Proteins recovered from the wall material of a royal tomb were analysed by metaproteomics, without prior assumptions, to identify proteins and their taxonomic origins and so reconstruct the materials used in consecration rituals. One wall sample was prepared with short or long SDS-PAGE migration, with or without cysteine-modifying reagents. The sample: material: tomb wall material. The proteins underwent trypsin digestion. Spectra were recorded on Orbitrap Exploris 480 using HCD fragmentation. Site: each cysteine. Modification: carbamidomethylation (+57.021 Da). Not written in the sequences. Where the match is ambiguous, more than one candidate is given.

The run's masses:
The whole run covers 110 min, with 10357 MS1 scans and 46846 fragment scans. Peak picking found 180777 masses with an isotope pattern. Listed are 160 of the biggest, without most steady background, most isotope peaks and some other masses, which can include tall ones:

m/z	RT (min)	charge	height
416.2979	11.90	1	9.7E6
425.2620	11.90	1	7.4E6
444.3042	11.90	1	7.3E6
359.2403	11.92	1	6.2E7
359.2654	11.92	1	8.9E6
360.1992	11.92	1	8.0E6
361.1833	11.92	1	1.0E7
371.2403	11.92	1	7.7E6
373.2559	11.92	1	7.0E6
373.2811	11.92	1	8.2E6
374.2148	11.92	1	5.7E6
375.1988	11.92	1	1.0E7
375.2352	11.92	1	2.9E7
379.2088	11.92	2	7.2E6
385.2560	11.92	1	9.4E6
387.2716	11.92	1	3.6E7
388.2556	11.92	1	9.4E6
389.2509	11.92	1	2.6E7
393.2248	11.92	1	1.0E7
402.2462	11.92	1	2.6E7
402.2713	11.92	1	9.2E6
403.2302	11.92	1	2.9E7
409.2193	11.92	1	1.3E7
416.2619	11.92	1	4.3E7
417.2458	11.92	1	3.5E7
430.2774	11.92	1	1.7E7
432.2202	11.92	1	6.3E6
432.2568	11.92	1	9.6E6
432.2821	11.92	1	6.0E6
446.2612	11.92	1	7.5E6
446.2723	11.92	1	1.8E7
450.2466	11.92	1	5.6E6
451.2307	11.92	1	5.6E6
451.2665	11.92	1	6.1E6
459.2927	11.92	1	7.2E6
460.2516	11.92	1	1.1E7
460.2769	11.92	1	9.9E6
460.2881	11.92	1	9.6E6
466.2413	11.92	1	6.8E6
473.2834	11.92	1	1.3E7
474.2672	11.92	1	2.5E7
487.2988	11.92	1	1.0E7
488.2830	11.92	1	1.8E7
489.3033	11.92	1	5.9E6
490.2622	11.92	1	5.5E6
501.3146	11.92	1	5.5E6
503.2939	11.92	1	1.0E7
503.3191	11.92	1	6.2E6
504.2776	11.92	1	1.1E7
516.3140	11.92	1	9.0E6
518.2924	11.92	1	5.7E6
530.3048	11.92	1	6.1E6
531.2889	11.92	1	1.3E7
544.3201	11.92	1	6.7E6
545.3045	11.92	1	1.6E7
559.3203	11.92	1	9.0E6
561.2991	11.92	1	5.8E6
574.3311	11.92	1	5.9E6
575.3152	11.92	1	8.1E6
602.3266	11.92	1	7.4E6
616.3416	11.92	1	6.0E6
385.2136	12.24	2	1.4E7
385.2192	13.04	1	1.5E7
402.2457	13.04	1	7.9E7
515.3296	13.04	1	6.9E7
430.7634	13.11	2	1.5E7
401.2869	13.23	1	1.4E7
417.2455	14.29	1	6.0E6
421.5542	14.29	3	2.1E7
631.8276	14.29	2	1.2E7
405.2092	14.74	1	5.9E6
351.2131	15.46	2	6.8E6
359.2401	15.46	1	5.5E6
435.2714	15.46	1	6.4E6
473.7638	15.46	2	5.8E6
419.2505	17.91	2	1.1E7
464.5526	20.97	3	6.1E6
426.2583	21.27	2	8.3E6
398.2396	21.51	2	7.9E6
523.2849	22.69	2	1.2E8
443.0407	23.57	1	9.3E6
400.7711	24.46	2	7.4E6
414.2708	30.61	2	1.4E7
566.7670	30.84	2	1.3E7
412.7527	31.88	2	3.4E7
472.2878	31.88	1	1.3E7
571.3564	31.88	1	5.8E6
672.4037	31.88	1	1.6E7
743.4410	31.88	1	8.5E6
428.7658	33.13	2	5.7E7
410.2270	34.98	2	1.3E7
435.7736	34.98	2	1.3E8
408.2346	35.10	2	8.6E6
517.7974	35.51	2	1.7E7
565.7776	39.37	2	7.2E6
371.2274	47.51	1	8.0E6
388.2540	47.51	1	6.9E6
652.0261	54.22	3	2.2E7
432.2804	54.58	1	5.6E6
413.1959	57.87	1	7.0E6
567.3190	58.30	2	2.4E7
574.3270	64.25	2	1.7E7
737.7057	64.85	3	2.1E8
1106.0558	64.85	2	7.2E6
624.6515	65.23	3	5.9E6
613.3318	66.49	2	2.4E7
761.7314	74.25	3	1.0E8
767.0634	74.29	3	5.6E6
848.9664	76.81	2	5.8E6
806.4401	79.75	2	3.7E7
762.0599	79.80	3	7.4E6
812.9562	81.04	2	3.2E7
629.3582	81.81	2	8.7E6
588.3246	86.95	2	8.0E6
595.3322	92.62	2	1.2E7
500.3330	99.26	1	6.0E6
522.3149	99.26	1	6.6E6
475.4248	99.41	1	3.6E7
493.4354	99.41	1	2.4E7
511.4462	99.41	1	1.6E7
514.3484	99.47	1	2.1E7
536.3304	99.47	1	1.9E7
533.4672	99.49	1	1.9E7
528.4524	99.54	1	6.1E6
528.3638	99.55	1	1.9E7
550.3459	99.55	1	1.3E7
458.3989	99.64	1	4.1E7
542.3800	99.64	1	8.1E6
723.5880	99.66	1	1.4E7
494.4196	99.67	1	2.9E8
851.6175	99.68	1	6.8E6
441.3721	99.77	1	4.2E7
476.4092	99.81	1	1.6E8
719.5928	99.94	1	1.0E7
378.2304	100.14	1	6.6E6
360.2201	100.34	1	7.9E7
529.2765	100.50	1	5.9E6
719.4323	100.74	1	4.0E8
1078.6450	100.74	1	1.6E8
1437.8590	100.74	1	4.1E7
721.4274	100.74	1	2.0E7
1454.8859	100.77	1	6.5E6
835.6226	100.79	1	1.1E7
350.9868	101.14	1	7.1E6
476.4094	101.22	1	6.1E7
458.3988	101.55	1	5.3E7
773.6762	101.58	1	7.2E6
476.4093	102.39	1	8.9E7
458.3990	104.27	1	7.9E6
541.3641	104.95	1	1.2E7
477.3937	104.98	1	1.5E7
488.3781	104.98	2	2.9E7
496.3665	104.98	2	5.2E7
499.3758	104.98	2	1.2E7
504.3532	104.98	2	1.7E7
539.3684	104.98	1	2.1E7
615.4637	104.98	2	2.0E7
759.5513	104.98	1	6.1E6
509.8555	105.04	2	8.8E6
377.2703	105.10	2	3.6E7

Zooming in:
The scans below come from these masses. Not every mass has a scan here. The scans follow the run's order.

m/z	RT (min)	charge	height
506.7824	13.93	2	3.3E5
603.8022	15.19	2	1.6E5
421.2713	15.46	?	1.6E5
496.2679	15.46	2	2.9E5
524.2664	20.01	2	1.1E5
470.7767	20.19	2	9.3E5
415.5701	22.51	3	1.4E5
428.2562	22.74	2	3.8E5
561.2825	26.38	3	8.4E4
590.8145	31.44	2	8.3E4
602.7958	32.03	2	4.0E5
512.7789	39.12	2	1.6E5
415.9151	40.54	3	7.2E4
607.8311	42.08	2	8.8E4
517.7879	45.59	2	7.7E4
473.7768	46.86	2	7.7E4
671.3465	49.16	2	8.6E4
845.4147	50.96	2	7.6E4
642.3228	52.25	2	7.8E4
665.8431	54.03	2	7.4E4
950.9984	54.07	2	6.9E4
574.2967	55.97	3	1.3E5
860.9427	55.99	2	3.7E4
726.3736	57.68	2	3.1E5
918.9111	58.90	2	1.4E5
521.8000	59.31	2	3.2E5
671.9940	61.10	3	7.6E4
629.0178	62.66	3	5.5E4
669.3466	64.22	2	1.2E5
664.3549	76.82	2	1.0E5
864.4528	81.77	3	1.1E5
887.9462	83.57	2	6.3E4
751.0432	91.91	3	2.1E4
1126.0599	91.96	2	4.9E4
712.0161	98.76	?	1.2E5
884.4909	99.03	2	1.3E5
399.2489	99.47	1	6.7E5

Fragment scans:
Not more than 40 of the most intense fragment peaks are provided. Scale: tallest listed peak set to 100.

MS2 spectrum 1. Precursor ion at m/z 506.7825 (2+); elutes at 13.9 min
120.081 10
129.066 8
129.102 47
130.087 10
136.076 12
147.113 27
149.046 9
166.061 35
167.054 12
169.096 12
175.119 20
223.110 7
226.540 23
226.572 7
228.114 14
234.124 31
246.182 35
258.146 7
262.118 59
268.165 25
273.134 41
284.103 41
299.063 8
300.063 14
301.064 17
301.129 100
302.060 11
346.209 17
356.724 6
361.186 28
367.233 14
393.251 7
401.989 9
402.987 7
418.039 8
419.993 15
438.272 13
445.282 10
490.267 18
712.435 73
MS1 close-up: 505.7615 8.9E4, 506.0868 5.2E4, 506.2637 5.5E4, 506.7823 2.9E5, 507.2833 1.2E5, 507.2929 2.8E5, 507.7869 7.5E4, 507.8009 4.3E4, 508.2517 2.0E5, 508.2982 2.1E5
Annotation: b2 301.129; y7 712.435; y1-H2O 129.102; a2 273.134; y1 147.113; int(PAV) 268.165; y3 346.209; int(PAVV) 367.233; int(PAVVA) 438.272; imm(Y) 136.076; y1-NH3 130.087; y4 445.282; y2-NH3 258.146; y7++ 356.724
Best hit: YHPAVVAQK
Estimated probability: 0.98
Not ruled out: none found

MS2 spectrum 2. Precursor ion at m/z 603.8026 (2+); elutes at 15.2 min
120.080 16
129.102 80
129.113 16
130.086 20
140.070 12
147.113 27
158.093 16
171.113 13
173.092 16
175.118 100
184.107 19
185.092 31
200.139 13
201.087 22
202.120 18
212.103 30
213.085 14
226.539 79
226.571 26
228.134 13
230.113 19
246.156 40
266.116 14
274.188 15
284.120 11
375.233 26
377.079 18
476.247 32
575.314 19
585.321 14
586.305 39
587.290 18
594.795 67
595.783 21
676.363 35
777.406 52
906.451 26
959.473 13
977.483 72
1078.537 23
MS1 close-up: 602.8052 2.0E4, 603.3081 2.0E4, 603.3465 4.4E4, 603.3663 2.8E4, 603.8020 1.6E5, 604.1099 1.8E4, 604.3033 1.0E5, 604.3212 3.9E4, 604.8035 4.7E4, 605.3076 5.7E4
Annotation: y1 175.118; y9 977.483; precursor-H2O++ 594.795; y7 777.406; y2 246.156; y6 676.363; y4 476.247; b2-H2O 212.103; y8 906.451; y10 1078.537; int(AE) 201.087; b2 230.113; y5 575.314; a2 202.120; int(TA) 173.092; imm(R) 129.113; y1-NH3 158.093; b2-NH3 213.085; y9-H2O 959.473; b3-NH3 284.120
Best hit: QTAETTVSE(me)AR
Estimated probability: 0.90
Not ruled out: none found

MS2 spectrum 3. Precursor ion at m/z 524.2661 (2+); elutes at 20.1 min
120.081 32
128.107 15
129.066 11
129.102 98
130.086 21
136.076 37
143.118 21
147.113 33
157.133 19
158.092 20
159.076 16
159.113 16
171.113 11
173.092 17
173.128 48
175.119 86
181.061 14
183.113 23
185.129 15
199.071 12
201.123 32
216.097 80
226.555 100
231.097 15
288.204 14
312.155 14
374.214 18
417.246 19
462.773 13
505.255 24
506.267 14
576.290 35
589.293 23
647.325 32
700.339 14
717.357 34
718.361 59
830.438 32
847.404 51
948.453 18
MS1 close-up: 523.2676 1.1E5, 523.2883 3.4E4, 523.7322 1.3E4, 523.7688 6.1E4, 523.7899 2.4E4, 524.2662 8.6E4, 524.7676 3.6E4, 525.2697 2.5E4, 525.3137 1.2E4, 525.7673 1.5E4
Annotation: y1 175.119; y8 718.361; y9 847.404; a2 173.128; y6 576.290; y7 647.325; b2 201.123; y5 505.255; b2-H2O 183.113; y1-NH3 158.092; y4 374.214; y10 948.453; b3-H2O 312.155
Best hit: VTEAAAMAAGR
Estimated probability: 0.99
Not ruled out: none found

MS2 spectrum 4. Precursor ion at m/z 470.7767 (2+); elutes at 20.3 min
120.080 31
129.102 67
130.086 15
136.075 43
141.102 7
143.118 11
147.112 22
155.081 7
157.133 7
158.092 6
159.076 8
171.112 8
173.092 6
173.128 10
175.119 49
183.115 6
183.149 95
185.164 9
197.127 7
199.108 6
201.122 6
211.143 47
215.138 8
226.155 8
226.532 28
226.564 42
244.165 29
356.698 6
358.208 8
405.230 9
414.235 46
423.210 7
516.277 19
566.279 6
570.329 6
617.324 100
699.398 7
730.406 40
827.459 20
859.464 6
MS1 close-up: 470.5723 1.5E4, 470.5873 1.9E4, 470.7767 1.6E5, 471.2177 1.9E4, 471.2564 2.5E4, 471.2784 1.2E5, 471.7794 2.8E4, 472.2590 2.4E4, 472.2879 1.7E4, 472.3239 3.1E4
Annotation: y6 617.324; a2 183.149; y1-H2O 129.102; b2 211.143; y8++ 414.235; y7 730.406; y2 244.165; y1 147.112; y8 827.459; y5 516.277; y1-NH3 130.086; y8-H2O++ 405.230; int(IT) 215.138; y3 358.208; y2-H2O 226.155; int(TG) 159.076; int(IT-H2O) 197.127; y7-H2O++ 356.698
Best hit: IPITGTNPK
Estimated probability: 0.99
Not ruled out: none found

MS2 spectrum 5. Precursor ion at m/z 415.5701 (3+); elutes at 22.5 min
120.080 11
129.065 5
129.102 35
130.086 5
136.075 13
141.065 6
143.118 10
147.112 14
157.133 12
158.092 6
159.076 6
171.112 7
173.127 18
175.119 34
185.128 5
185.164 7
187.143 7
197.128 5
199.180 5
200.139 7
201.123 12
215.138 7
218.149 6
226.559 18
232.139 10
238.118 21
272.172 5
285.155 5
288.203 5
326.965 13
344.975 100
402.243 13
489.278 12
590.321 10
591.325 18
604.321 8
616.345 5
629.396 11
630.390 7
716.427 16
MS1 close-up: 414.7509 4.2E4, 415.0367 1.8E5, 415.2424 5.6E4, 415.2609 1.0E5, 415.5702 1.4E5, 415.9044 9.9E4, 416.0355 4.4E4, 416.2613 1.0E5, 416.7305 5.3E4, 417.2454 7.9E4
Annotation: y1 175.119; y4 402.243; y5 489.278; y2 232.139; b2 200.139; y1-NH3 158.092
Best hit: KAIITGGDSGIGR
Estimated probability: 0.45
Not ruled out: KALITGGDSGIGR, 0.45
The I/L forms fit the peaks equally well.

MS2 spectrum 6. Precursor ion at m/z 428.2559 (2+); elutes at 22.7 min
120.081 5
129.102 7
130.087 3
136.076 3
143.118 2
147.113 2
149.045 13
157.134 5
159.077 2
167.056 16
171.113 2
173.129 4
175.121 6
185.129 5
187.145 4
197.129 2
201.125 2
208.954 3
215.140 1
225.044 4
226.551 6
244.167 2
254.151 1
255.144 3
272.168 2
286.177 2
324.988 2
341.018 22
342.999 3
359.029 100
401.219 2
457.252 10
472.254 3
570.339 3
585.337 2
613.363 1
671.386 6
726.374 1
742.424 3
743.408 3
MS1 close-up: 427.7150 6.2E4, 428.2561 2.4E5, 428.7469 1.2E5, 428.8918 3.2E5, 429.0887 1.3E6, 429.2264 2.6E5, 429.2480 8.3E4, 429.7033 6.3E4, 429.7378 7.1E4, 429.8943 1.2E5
Annotation: y5 457.252; y1 175.121; y7 671.386; b2 185.129; a2 157.134; y8 742.424; y6 570.339; y2-NH3 255.144; b3 286.177
Best hit: IATLGGAPR
Estimated probability: 0.99
Not ruled out: none found

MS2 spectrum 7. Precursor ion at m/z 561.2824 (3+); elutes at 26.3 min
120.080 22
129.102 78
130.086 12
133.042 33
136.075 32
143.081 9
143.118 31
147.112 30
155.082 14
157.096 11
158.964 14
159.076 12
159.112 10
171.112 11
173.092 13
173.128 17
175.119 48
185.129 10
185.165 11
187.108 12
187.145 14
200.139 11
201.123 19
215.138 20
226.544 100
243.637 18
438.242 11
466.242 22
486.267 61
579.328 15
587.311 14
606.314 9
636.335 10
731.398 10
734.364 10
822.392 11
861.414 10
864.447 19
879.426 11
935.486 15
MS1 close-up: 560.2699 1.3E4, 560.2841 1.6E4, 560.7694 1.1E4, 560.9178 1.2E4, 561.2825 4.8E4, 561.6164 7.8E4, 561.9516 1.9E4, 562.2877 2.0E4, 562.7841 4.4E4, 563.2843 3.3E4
Annotation: y1-H2O 129.102; y5 486.267; imm(C(cam)) 133.042; y1 147.112; b4 466.242; b2 215.138; b8 864.447; y2-NH3 201.123; y5++ 243.637; b9 935.486; b5 579.328; a2 187.145; y6 587.311; y1-NH3 130.086; a4 438.242; y2-H2O 200.139; y14++ 734.364
Best hit: ITNHILGDACTPGNAK
Estimated probability: 0.99
Not ruled out: none found

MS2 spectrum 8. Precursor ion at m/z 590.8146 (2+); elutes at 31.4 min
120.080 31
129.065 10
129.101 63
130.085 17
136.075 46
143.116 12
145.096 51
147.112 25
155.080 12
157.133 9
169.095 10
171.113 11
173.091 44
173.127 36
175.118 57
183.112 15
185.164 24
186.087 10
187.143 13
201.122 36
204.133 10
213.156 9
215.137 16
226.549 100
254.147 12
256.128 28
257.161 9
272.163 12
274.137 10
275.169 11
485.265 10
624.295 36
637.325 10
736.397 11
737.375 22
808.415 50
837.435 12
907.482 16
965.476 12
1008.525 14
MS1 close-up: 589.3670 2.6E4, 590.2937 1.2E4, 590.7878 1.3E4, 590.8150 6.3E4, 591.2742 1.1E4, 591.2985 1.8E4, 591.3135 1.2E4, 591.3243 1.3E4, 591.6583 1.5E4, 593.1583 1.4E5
Annotation: y1-H2O 129.101; a2 145.096; y7 808.415; imm(Y) 136.075; b2 173.091; y5 624.295; int(TV-CO) 173.127; int(TV) 201.122; b3-H2O 256.128; y1 147.112; y6 737.375; y1-NH3 130.085; y8 907.482; int(TV-H2O) 183.112; y9 1008.525; int(VA-CO) 143.116; b2-H2O 155.080; int(VA) 171.113; y2 275.169; b3 274.137; y2-H2O 257.161
Best hit: TATVALGEYQK
Estimated probability: 0.99
Not ruled out: none found

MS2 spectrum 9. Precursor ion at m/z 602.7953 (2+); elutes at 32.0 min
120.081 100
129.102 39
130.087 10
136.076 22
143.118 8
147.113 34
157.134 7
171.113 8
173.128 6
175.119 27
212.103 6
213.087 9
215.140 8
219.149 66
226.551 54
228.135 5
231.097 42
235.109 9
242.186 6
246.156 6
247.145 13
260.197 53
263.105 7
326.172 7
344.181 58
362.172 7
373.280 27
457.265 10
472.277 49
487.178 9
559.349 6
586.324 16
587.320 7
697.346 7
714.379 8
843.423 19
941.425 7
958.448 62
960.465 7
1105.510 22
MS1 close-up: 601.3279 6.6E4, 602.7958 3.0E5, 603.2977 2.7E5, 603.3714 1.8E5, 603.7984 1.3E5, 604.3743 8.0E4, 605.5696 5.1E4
Annotation: imm(F) 120.081; a2 219.149; y8 958.448; y2 260.197; y4 472.277; y1-H2O 129.102; y1 147.113; y9 1105.510; y7 843.423; y5 586.324; b2 247.145; y1-NH3 130.087; int(FD-CO) 235.109; int(PD) 213.087; int(DEQN) 487.178; y6 714.379; y8-NH3 941.425; int(PDL) 326.172; int(FD) 263.105; b3 362.172; y2-H2O 242.186; int(NP) 212.103
Best hit: VFDEQNPDLK
Estimated probability: 0.99
Not ruled out: none found

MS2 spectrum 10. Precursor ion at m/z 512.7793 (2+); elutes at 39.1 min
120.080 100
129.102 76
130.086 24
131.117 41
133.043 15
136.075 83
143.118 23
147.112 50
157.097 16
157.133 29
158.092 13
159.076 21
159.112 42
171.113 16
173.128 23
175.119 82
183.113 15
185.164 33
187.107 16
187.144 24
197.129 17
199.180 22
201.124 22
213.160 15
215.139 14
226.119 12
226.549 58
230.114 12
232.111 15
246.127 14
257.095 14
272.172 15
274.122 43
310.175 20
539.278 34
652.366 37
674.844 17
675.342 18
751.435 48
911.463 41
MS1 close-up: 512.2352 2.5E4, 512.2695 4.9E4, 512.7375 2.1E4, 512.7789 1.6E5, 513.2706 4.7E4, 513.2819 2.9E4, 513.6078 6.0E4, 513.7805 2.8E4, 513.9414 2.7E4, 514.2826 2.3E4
Annotation: imm(Y) 136.075; y1-H2O 129.102; y1 147.112; y6 751.435; b2 274.122; y7 911.463; y5 652.366; y4 539.278; y1-NH3 130.086; y2 310.175; imm(C(cam)) 133.043; a2 246.127
Best hit: ICVLTQYK
Estimated probability: 0.98
Not ruled out: none found

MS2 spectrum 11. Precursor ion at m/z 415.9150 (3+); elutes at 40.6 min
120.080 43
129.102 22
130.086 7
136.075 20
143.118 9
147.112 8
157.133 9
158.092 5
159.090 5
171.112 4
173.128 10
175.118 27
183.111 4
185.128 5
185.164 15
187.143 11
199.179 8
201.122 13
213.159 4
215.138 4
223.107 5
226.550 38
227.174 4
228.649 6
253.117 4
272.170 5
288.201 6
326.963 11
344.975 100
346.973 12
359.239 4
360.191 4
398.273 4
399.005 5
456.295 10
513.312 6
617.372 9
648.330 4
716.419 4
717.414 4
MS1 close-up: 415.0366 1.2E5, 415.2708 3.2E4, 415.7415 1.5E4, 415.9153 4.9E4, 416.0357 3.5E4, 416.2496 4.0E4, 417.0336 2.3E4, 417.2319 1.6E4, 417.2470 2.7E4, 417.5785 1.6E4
Annotation: imm(F) 120.080; y1 175.118; y4 456.295; y5 513.312; y2 288.201; y4++ 228.649; y1-NH3 158.092; b4 398.273; y3 359.239
Best hit: KLGVFSTGPAIR
Estimated probability: 0.99
Not ruled out: none found

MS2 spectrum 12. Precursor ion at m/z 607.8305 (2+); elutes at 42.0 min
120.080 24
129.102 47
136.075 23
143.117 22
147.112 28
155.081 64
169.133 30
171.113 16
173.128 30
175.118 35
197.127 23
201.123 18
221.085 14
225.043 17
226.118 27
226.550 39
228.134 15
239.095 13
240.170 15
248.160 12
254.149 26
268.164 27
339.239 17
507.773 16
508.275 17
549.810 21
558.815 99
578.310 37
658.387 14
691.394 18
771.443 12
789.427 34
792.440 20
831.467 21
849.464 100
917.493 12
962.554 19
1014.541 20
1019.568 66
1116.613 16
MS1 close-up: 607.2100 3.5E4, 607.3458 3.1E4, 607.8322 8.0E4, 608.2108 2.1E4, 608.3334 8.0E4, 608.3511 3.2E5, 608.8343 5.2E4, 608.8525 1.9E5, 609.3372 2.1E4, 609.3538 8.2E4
Annotation: y1 175.118; y7 789.427; a2 173.128; y9 1014.541; b2 201.123; y9++ isotope 508.275; y9++ 507.773; y6 658.387; y8 917.493
Best hit: TVPQMATITPR
Estimated probability: 0.99
Not ruled out: none found
Probably mixed in: VPGLGTIGATTTK [z=2] - y1 147.112; b2 197.127; y2 248.160; b3 254.149; y6 578.310; y7 691.394; y8 792.440; y9 849.464; y10 962.554; y11 1019.568

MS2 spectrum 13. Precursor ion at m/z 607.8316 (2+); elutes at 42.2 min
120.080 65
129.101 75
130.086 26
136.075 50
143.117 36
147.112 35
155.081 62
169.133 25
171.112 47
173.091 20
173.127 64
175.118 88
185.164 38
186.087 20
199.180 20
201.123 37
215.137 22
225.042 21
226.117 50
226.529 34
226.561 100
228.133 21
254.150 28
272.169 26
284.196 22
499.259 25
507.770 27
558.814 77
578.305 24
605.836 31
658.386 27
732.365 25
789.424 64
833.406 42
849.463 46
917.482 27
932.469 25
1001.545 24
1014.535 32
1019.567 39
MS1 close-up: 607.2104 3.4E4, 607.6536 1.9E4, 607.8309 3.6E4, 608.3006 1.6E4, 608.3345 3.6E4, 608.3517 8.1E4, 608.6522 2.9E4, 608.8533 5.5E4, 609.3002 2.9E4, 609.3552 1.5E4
Same precursor as scan 12 and at about the same time. Shared peaks include that scan's b2, y1, y6, y7, y8, y9 and y9++.
Annotation: y1 175.118; a2 173.127; y7 789.424; b2 201.123; y9 1014.535; y9++ 507.770; y8 917.482; y6 658.386; y2 272.169; y9-NH3++ 499.259
Best hit: TVPQMATITPR
Estimated probability: 0.99
Not ruled out: none found

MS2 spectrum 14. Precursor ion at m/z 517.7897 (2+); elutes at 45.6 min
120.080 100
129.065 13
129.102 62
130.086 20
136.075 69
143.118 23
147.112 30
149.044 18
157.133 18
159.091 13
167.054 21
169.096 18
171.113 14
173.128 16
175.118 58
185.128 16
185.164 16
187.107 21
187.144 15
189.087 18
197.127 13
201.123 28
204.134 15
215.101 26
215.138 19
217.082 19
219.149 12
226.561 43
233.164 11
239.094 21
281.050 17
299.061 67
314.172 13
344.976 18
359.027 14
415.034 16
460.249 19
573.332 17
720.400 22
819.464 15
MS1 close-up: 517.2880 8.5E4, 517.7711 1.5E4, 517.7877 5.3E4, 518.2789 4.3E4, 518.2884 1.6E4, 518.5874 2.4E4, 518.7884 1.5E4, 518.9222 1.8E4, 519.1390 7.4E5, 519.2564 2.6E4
Annotation: imm(F) 120.080; y1-H2O 129.102; y1 147.112; b2 215.101; y7 720.400; a2 187.107; y1-NH3 130.086; y5 460.249; y6 573.332; y2 204.134; y8 819.464; b3 314.172
Best hit: VDVFIANAGK picked at isotope +1
Estimated probability: 0.99
Not ruled out: none found

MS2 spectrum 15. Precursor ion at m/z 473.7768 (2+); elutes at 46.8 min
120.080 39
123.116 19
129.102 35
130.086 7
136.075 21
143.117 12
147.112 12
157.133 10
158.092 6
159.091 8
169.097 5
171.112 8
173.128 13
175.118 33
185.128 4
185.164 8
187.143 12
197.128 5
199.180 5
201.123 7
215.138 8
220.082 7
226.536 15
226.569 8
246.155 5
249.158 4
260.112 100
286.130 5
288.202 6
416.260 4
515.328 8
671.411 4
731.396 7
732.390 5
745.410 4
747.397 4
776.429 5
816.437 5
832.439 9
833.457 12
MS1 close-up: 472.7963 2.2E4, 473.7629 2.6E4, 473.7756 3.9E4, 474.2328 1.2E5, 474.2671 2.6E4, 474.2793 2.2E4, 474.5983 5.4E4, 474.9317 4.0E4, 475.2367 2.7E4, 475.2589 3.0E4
Annotation: imm(F) 120.080; y1 175.118; y9 833.457; a2 143.117; b2 171.112; y5 515.328; y1-NH3 158.092; y2 246.155; y9-NH3 816.437; y4 416.260
Best hit: LGGFGVAVAR
Estimated probability: 0.90
Not ruled out: none found

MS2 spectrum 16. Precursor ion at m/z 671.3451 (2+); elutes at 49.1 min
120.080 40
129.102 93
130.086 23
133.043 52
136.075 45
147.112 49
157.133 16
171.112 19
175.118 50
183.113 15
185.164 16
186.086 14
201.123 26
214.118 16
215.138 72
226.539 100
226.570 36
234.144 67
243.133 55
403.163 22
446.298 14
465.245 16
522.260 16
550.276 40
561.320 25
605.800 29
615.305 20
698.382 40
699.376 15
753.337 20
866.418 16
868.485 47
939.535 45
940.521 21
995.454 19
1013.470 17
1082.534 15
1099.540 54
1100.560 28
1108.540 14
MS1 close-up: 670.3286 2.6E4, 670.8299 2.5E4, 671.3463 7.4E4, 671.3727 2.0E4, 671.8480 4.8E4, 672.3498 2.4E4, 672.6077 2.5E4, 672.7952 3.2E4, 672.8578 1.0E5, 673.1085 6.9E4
Annotation: y1-H2O 129.102; a2 215.138; y2 234.144; b2 243.133; y10 1099.540; imm(C(cam)) 133.043; y1 147.112; y8 868.485; y9 939.535; y10++ 550.276; y6 698.382; y11-H2O++ 605.800; int(LS) 201.123; y5 561.320; y1-NH3 130.086; b3 403.163; b9 995.454; int(GI) 171.112; int(IHDV) 465.245; y10-NH3 1082.534; int(LS-H2O) 183.113; b10 1108.540; y4 446.298
Best hit: LECAGIHDVLSK
Estimated probability: 0.99
Not ruled out: none found

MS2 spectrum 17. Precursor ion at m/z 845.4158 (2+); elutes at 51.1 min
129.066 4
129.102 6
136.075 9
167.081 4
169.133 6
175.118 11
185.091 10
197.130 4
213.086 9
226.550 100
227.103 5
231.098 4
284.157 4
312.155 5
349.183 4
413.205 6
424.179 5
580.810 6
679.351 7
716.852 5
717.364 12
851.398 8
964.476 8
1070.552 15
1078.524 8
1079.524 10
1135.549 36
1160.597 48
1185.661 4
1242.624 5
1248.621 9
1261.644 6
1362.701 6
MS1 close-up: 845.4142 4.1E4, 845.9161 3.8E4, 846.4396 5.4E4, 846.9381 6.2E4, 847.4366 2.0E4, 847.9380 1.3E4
Annotation: y11 1135.549; y1 175.118; y10 isotope 1079.524; y12 1248.621; imm(Y) 136.075; y8 964.476; y10 1078.524; y7 851.398; y5 679.351; y14++ 716.852; b5-H2O 424.179; b2 129.066
Best hit: AGEPSIGGGLGDQVYNR
Estimated probability: 0.99
Not ruled out: none found

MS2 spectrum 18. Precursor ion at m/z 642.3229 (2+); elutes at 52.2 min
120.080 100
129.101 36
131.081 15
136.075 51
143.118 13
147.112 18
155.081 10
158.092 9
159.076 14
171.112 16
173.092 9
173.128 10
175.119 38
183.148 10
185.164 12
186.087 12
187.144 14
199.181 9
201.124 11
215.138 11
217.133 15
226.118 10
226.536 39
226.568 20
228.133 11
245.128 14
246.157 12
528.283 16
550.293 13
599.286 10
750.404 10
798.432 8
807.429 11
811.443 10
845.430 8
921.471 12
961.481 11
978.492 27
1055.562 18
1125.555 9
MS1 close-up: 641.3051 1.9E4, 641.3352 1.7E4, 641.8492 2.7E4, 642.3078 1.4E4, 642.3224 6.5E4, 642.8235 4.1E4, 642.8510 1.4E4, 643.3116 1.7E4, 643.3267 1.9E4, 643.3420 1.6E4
Annotation: imm(F) 120.080; y1 175.119; y9 978.492; a2 131.081; b2 159.076; y4 550.293; y8 921.471; y7 807.429; y6 750.404; y1-NH3 158.092; y10 1125.555
Best hit: SAFGNGTVFVER
Estimated probability: 0.99
Not ruled out: none found

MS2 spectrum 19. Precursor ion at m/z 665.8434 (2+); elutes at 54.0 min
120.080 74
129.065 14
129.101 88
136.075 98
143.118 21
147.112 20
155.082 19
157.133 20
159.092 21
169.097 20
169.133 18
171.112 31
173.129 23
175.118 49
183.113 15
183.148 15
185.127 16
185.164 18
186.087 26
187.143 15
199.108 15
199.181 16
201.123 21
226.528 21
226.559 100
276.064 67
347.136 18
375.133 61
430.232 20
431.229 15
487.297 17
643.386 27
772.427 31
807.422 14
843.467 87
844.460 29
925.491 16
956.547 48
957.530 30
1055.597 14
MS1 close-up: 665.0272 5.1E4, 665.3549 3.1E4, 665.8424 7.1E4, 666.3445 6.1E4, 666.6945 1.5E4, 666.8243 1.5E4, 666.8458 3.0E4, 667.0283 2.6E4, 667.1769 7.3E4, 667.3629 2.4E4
Annotation: y9 843.467; b2 276.064; b3 375.133; y1 175.118; y10 956.547; y8 772.427; y7 643.386; a3 347.136; y5 487.297
Best hit: CDVIAEGVVAAAR
Estimated probability: 0.99
Not ruled out: none found

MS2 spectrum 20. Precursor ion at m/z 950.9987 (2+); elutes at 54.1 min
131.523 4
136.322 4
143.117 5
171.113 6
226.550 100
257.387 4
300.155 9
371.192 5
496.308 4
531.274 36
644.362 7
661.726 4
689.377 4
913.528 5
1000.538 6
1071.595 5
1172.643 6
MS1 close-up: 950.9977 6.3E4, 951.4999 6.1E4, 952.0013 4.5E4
Annotation: y5 531.274; b3 300.155; y6 644.362; b2 171.113; y12 1172.643; y9 913.528; a2 143.117; y11 1071.595; b4 371.192
Best hit: AVEAEQTTASGLVIPDTAK
Estimated probability: 0.90
Not ruled out: none found

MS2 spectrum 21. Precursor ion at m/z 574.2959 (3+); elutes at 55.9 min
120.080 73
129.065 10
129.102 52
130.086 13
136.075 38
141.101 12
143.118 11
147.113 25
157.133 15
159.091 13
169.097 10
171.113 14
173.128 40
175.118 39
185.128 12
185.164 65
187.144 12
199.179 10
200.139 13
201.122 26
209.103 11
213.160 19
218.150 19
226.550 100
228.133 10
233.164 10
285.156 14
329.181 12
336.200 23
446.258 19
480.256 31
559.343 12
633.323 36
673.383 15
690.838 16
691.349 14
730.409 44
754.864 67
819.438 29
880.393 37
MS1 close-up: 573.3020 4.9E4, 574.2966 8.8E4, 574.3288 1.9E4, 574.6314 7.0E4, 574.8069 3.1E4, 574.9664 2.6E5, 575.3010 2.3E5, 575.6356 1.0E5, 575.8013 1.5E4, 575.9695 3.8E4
Annotation: imm(F) 120.080; y15++ 754.864; a2 185.164; y1 175.118; y12++ 633.323; y6++ 336.200; b2 213.160; y13++ 690.838
Best hit: VLGADGFGFADTRPAAR
Estimated probability: 0.90
Not ruled out: none found

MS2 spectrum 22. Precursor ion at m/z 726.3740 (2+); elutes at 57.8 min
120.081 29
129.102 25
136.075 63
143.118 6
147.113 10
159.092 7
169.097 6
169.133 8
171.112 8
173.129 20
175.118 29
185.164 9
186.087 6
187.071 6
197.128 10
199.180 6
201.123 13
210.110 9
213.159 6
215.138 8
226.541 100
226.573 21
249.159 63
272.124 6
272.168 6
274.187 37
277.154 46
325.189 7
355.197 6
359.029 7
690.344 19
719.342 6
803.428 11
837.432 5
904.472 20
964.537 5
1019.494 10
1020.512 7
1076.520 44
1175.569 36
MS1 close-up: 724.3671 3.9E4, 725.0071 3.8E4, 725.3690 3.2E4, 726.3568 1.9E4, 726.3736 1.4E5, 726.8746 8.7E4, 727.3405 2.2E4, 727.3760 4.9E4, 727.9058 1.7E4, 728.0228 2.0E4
Annotation: a2 249.159; imm(Y) 136.075; b2 277.154; y10 1076.520; y2 274.187; y1 175.118; y8 904.472; y6 690.344; y7 803.428; int(TI-H2O) 197.128; y9 1019.494; int(LV-CO) 185.164; int(TI) 215.138; int(LV) 213.159; int(VGD) 272.124; int(AD) 187.071
Best hit: YLVGDTITEADVR
Estimated probability: 0.99
Not ruled out: none found

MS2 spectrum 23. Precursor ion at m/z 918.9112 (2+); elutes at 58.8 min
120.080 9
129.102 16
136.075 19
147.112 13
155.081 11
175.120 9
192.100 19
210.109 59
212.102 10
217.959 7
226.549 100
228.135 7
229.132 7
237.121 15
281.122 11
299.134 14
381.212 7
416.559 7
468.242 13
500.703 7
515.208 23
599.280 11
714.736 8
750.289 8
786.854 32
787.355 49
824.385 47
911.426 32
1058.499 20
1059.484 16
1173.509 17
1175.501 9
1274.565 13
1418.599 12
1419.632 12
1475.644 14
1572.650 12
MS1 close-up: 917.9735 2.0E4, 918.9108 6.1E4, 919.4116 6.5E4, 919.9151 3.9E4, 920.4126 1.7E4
Annotation: y15++ isotope 787.355; y7 824.385; y8 911.426; y15++ 786.854; int(PGGSTD) 515.208; y9 1058.499; imm(Y) 136.075; y10 1173.509; y1-H2O 129.102; a2 237.121; int(PGGS) 299.134; y14 1475.644; y1 147.112; y4 468.242; y11 1274.565; y13 1418.599; y5 599.280; int(PGG) 212.102; imm(F) 120.080; y3 381.212
Best hit: YTPGGSTDFSPQMSSFK
Estimated probability: 0.99
Not ruled out: none found

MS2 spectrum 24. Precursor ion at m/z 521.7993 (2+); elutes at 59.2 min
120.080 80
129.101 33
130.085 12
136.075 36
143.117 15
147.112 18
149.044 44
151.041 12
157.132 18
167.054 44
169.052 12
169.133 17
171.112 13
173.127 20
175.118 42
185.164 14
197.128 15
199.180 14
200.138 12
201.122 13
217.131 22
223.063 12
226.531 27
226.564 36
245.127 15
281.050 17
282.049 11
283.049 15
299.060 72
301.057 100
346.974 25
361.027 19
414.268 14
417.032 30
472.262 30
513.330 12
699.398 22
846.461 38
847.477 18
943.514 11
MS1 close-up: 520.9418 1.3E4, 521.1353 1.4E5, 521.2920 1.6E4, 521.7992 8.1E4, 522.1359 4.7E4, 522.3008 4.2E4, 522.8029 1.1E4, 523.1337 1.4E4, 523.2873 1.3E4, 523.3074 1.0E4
Annotation: imm(F) 120.080; y8 846.461; y1-H2O 129.101; y9++ 472.262; y7 699.398; y1 147.112; a2 169.133; b2 197.128; y4 414.268; y1-NH3 130.085; y5 513.330; y9 943.514
Best hit: VPFADVGPLK
Estimated probability: 0.99
Not ruled out: none found

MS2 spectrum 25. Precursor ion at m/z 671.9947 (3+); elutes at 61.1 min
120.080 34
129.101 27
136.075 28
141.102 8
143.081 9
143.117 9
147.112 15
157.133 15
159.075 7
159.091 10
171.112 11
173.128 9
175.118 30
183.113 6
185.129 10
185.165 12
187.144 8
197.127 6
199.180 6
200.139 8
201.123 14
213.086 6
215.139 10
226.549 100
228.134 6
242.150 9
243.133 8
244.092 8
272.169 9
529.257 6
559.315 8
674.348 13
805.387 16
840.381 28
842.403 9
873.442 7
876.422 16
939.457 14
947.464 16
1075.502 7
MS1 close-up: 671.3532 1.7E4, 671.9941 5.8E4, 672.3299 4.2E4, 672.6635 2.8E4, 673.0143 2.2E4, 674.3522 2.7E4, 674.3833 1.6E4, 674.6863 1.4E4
Annotation: y1 175.118; b7 840.381; y8 876.422; y7 805.387; y9 947.464; b8 939.457; y6 674.348; y5 559.315; y10 1075.502; y10-H2O++ 529.257
Best hit: VNRPDEEVQAAMDEAALR
Estimated probability: 0.90
Not ruled out: none found

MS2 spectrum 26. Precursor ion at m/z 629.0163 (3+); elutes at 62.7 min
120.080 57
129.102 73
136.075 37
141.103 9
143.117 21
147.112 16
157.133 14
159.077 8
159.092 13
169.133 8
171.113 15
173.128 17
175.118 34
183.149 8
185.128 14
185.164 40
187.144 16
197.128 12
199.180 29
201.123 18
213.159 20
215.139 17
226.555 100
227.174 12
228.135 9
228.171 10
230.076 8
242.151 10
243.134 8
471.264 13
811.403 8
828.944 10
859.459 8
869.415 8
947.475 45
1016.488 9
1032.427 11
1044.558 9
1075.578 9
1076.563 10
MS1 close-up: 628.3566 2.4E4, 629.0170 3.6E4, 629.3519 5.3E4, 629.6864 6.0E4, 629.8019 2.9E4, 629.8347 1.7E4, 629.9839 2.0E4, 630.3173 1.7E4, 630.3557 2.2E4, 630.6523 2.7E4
Annotation: imm(F) 120.080; y9 947.475; a2 185.164; y1 175.118; b2 213.159; y5 471.264; y10 1075.578
Best hit: IVDNLGVVKPTFMGAAPR
Estimated probability: 0.90
Not ruled out: none found

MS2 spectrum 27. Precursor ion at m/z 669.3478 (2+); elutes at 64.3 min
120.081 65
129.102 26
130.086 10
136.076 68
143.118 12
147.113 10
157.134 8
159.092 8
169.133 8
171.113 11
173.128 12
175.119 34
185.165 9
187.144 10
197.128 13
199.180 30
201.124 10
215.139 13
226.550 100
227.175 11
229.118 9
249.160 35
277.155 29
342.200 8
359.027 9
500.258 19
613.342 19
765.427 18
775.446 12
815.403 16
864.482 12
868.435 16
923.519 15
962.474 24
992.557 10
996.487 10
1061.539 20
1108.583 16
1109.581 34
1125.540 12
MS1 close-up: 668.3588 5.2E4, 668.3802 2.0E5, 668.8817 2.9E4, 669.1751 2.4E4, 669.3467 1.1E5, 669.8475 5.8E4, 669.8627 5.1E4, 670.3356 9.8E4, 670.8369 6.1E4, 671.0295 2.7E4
Annotation: imm(Y) 136.076; imm(F) 120.081; a2 249.160; y1 175.119; b2 277.155; y8 962.474; y9 1061.539; y4 500.258; y5 613.342; y7 815.403; int(DI-CO) 201.124; int(DI) 229.118
Best hit: YLVFSDIPNNR
Estimated probability: 0.99
Not ruled out: none found

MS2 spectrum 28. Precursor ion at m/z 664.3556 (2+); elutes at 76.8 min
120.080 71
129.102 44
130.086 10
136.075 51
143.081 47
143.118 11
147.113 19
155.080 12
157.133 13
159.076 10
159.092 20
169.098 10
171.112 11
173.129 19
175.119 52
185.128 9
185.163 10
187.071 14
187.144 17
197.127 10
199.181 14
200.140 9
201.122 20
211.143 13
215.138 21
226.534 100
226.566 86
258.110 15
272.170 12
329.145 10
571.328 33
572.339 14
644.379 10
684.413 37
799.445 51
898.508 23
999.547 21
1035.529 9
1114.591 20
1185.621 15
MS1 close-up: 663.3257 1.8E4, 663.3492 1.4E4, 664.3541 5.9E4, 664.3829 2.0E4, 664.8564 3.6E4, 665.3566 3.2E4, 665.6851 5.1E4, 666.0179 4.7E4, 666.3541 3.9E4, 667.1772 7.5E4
Annotation: y1 175.119; y6 799.445; b2 143.081; y5 684.413; y4 571.328; y7 898.508; y8 999.547; imm(W) 159.092; y9 1114.591; y10 1185.621; int(AAD) 258.110; b4 329.145
Best hit: AAADTVDLPLWR
Estimated probability: 0.99
Not ruled out: none found

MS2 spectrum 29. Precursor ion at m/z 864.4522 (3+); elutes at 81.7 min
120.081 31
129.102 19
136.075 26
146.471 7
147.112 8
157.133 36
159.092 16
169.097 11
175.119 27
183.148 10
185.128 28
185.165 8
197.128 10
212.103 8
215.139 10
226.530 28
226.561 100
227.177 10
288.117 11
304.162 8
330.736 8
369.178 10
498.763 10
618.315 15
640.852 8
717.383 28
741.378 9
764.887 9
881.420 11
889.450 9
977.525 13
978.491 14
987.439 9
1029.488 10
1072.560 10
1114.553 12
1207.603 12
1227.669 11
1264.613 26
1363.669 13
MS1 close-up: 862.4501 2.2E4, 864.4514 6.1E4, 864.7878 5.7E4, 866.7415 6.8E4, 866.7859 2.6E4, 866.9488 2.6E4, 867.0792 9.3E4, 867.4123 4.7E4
Annotation: a2 157.133; imm(F) 120.081; y6 717.383; b2 185.128; y1 175.119; y11 1264.613; y5 618.315; b19-NH3++ 978.491; y8 977.525; y12 1363.669; y10 1207.603; b11 1114.553; int(TDA) 288.117; b12 1227.669; int(IT) 215.139; int(IT-H2O) 197.128; b15-NH3++ 741.378; y2 304.162
Best hit: AITDAIGDKTQLVGDDLFVTNVER picked at isotope +1
Estimated probability: 0.90
Not ruled out: none found

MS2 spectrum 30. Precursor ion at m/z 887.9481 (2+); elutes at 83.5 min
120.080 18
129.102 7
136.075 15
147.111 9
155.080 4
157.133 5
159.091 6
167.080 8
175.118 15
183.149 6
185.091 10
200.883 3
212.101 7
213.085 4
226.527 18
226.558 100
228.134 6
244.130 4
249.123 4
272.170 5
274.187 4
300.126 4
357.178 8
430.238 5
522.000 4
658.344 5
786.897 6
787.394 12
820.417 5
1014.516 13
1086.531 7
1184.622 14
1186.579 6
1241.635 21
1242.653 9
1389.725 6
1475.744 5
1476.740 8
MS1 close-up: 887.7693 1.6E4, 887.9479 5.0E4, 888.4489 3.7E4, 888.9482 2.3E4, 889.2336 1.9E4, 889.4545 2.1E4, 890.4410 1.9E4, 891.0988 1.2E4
Annotation: y12 1241.635; imm(F) 120.080; y1 175.118; y11 1184.622; y9 1014.516; y7 787.394; int(NLE) 357.178; y14 isotope 1476.740; y15++ 786.897; int(GGI) 228.134; y6 658.344; y14 1475.744; y4 430.238; y2 272.170
Best hit: MAPSFGGINLEDISAPR
Estimated probability: 0.99
Not ruled out: none found

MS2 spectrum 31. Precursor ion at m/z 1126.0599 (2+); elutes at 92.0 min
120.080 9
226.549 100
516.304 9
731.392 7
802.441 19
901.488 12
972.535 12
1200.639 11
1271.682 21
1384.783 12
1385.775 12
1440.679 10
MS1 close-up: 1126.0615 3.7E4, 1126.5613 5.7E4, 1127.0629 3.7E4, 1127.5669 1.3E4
Annotation: y13 1271.682; y8 802.441; y9 901.488; y14 isotope 1385.775; y14 1384.783; y10 972.535; y12 1200.639; imm(F) 120.080; y5 516.304; y7 731.392
Best hit: SGETEDTFIADLAVATNAGQIK
Estimated probability: 0.90
Not ruled out: none found

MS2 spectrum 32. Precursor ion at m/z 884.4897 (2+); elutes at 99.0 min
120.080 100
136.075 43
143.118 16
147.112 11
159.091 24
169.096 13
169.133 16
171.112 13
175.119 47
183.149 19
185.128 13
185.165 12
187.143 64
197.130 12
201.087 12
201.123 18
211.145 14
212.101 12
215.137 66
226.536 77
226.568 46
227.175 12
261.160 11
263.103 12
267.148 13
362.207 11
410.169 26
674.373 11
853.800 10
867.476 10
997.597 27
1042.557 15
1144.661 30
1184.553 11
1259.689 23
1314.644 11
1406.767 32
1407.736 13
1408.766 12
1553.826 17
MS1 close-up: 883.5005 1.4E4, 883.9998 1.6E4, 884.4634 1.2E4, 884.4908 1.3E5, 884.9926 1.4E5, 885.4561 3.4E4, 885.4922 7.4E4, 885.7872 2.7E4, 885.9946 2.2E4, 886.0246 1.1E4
Annotation: imm(F) 120.080; b2 215.137; a2 187.143; y1 175.119; y12 1406.767; y10 1144.661; y9 997.597; int(FFD) 410.169; y11 1259.689; int(LP-CO) 183.149; int(LS) 201.123; y13 1553.826; int(LG-CO) 143.118; int(LP) 211.145; int(LG) 171.112; int(FD) 263.103; b2-H2O 197.130; b3 362.207; y6 674.373; int(LF) 261.160; y8-NH3 867.476
Best hit: TLFFDFLPLSLGEIR
Estimated probability: 0.99
Not ruled out: none found

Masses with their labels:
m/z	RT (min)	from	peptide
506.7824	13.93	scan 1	YHPAVVAQK
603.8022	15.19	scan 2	QTAETTVSE(me)AR
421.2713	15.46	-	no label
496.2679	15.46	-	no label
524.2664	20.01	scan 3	VTEAAAMAAGR
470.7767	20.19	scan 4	IPITGTNPK
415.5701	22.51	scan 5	KAIITGGDSGIGR (I or L uncertain)
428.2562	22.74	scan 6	IATLGGAPR
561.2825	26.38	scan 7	ITNHILGDACTPGNAK
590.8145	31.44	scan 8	TATVALGEYQK
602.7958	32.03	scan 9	VFDEQNPDLK
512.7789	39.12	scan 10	ICVLTQYK
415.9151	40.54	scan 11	KLGVFSTGPAIR
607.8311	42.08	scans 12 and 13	TVPQMATITPR
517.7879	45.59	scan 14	VDVFIANAGK picked at isotope +1
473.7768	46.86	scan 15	LGGFGVAVAR
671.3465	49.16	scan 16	LECAGIHDVLSK
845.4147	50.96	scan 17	AGEPSIGGGLGDQVYNR
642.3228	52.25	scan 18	SAFGNGTVFVER
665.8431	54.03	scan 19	CDVIAEGVVAAAR
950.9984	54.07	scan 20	AVEAEQTTASGLVIPDTAK
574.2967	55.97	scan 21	VLGADGFGFADTRPAAR
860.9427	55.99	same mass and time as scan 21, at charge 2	VLGADGFGFADTRPAAR
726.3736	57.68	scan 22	YLVGDTITEADVR
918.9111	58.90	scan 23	YTPGGSTDFSPQMSSFK
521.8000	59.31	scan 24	VPFADVGPLK
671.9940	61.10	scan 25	VNRPDEEVQAAMDEAALR
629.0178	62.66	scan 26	IVDNLGVVKPTFMGAAPR
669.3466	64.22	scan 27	YLVFSDIPNNR
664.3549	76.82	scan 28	AAADTVDLPLWR
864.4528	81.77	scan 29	AITDAIGDKTQLVGDDLFVTNVER picked at isotope +1
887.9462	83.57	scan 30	MAPSFGGINLEDISAPR
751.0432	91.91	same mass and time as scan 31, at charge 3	SGETEDTFIADLAVATNAGQIK
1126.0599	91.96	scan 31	SGETEDTFIADLAVATNAGQIK
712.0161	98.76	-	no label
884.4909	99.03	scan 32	TLFFDFLPLSLGEIR
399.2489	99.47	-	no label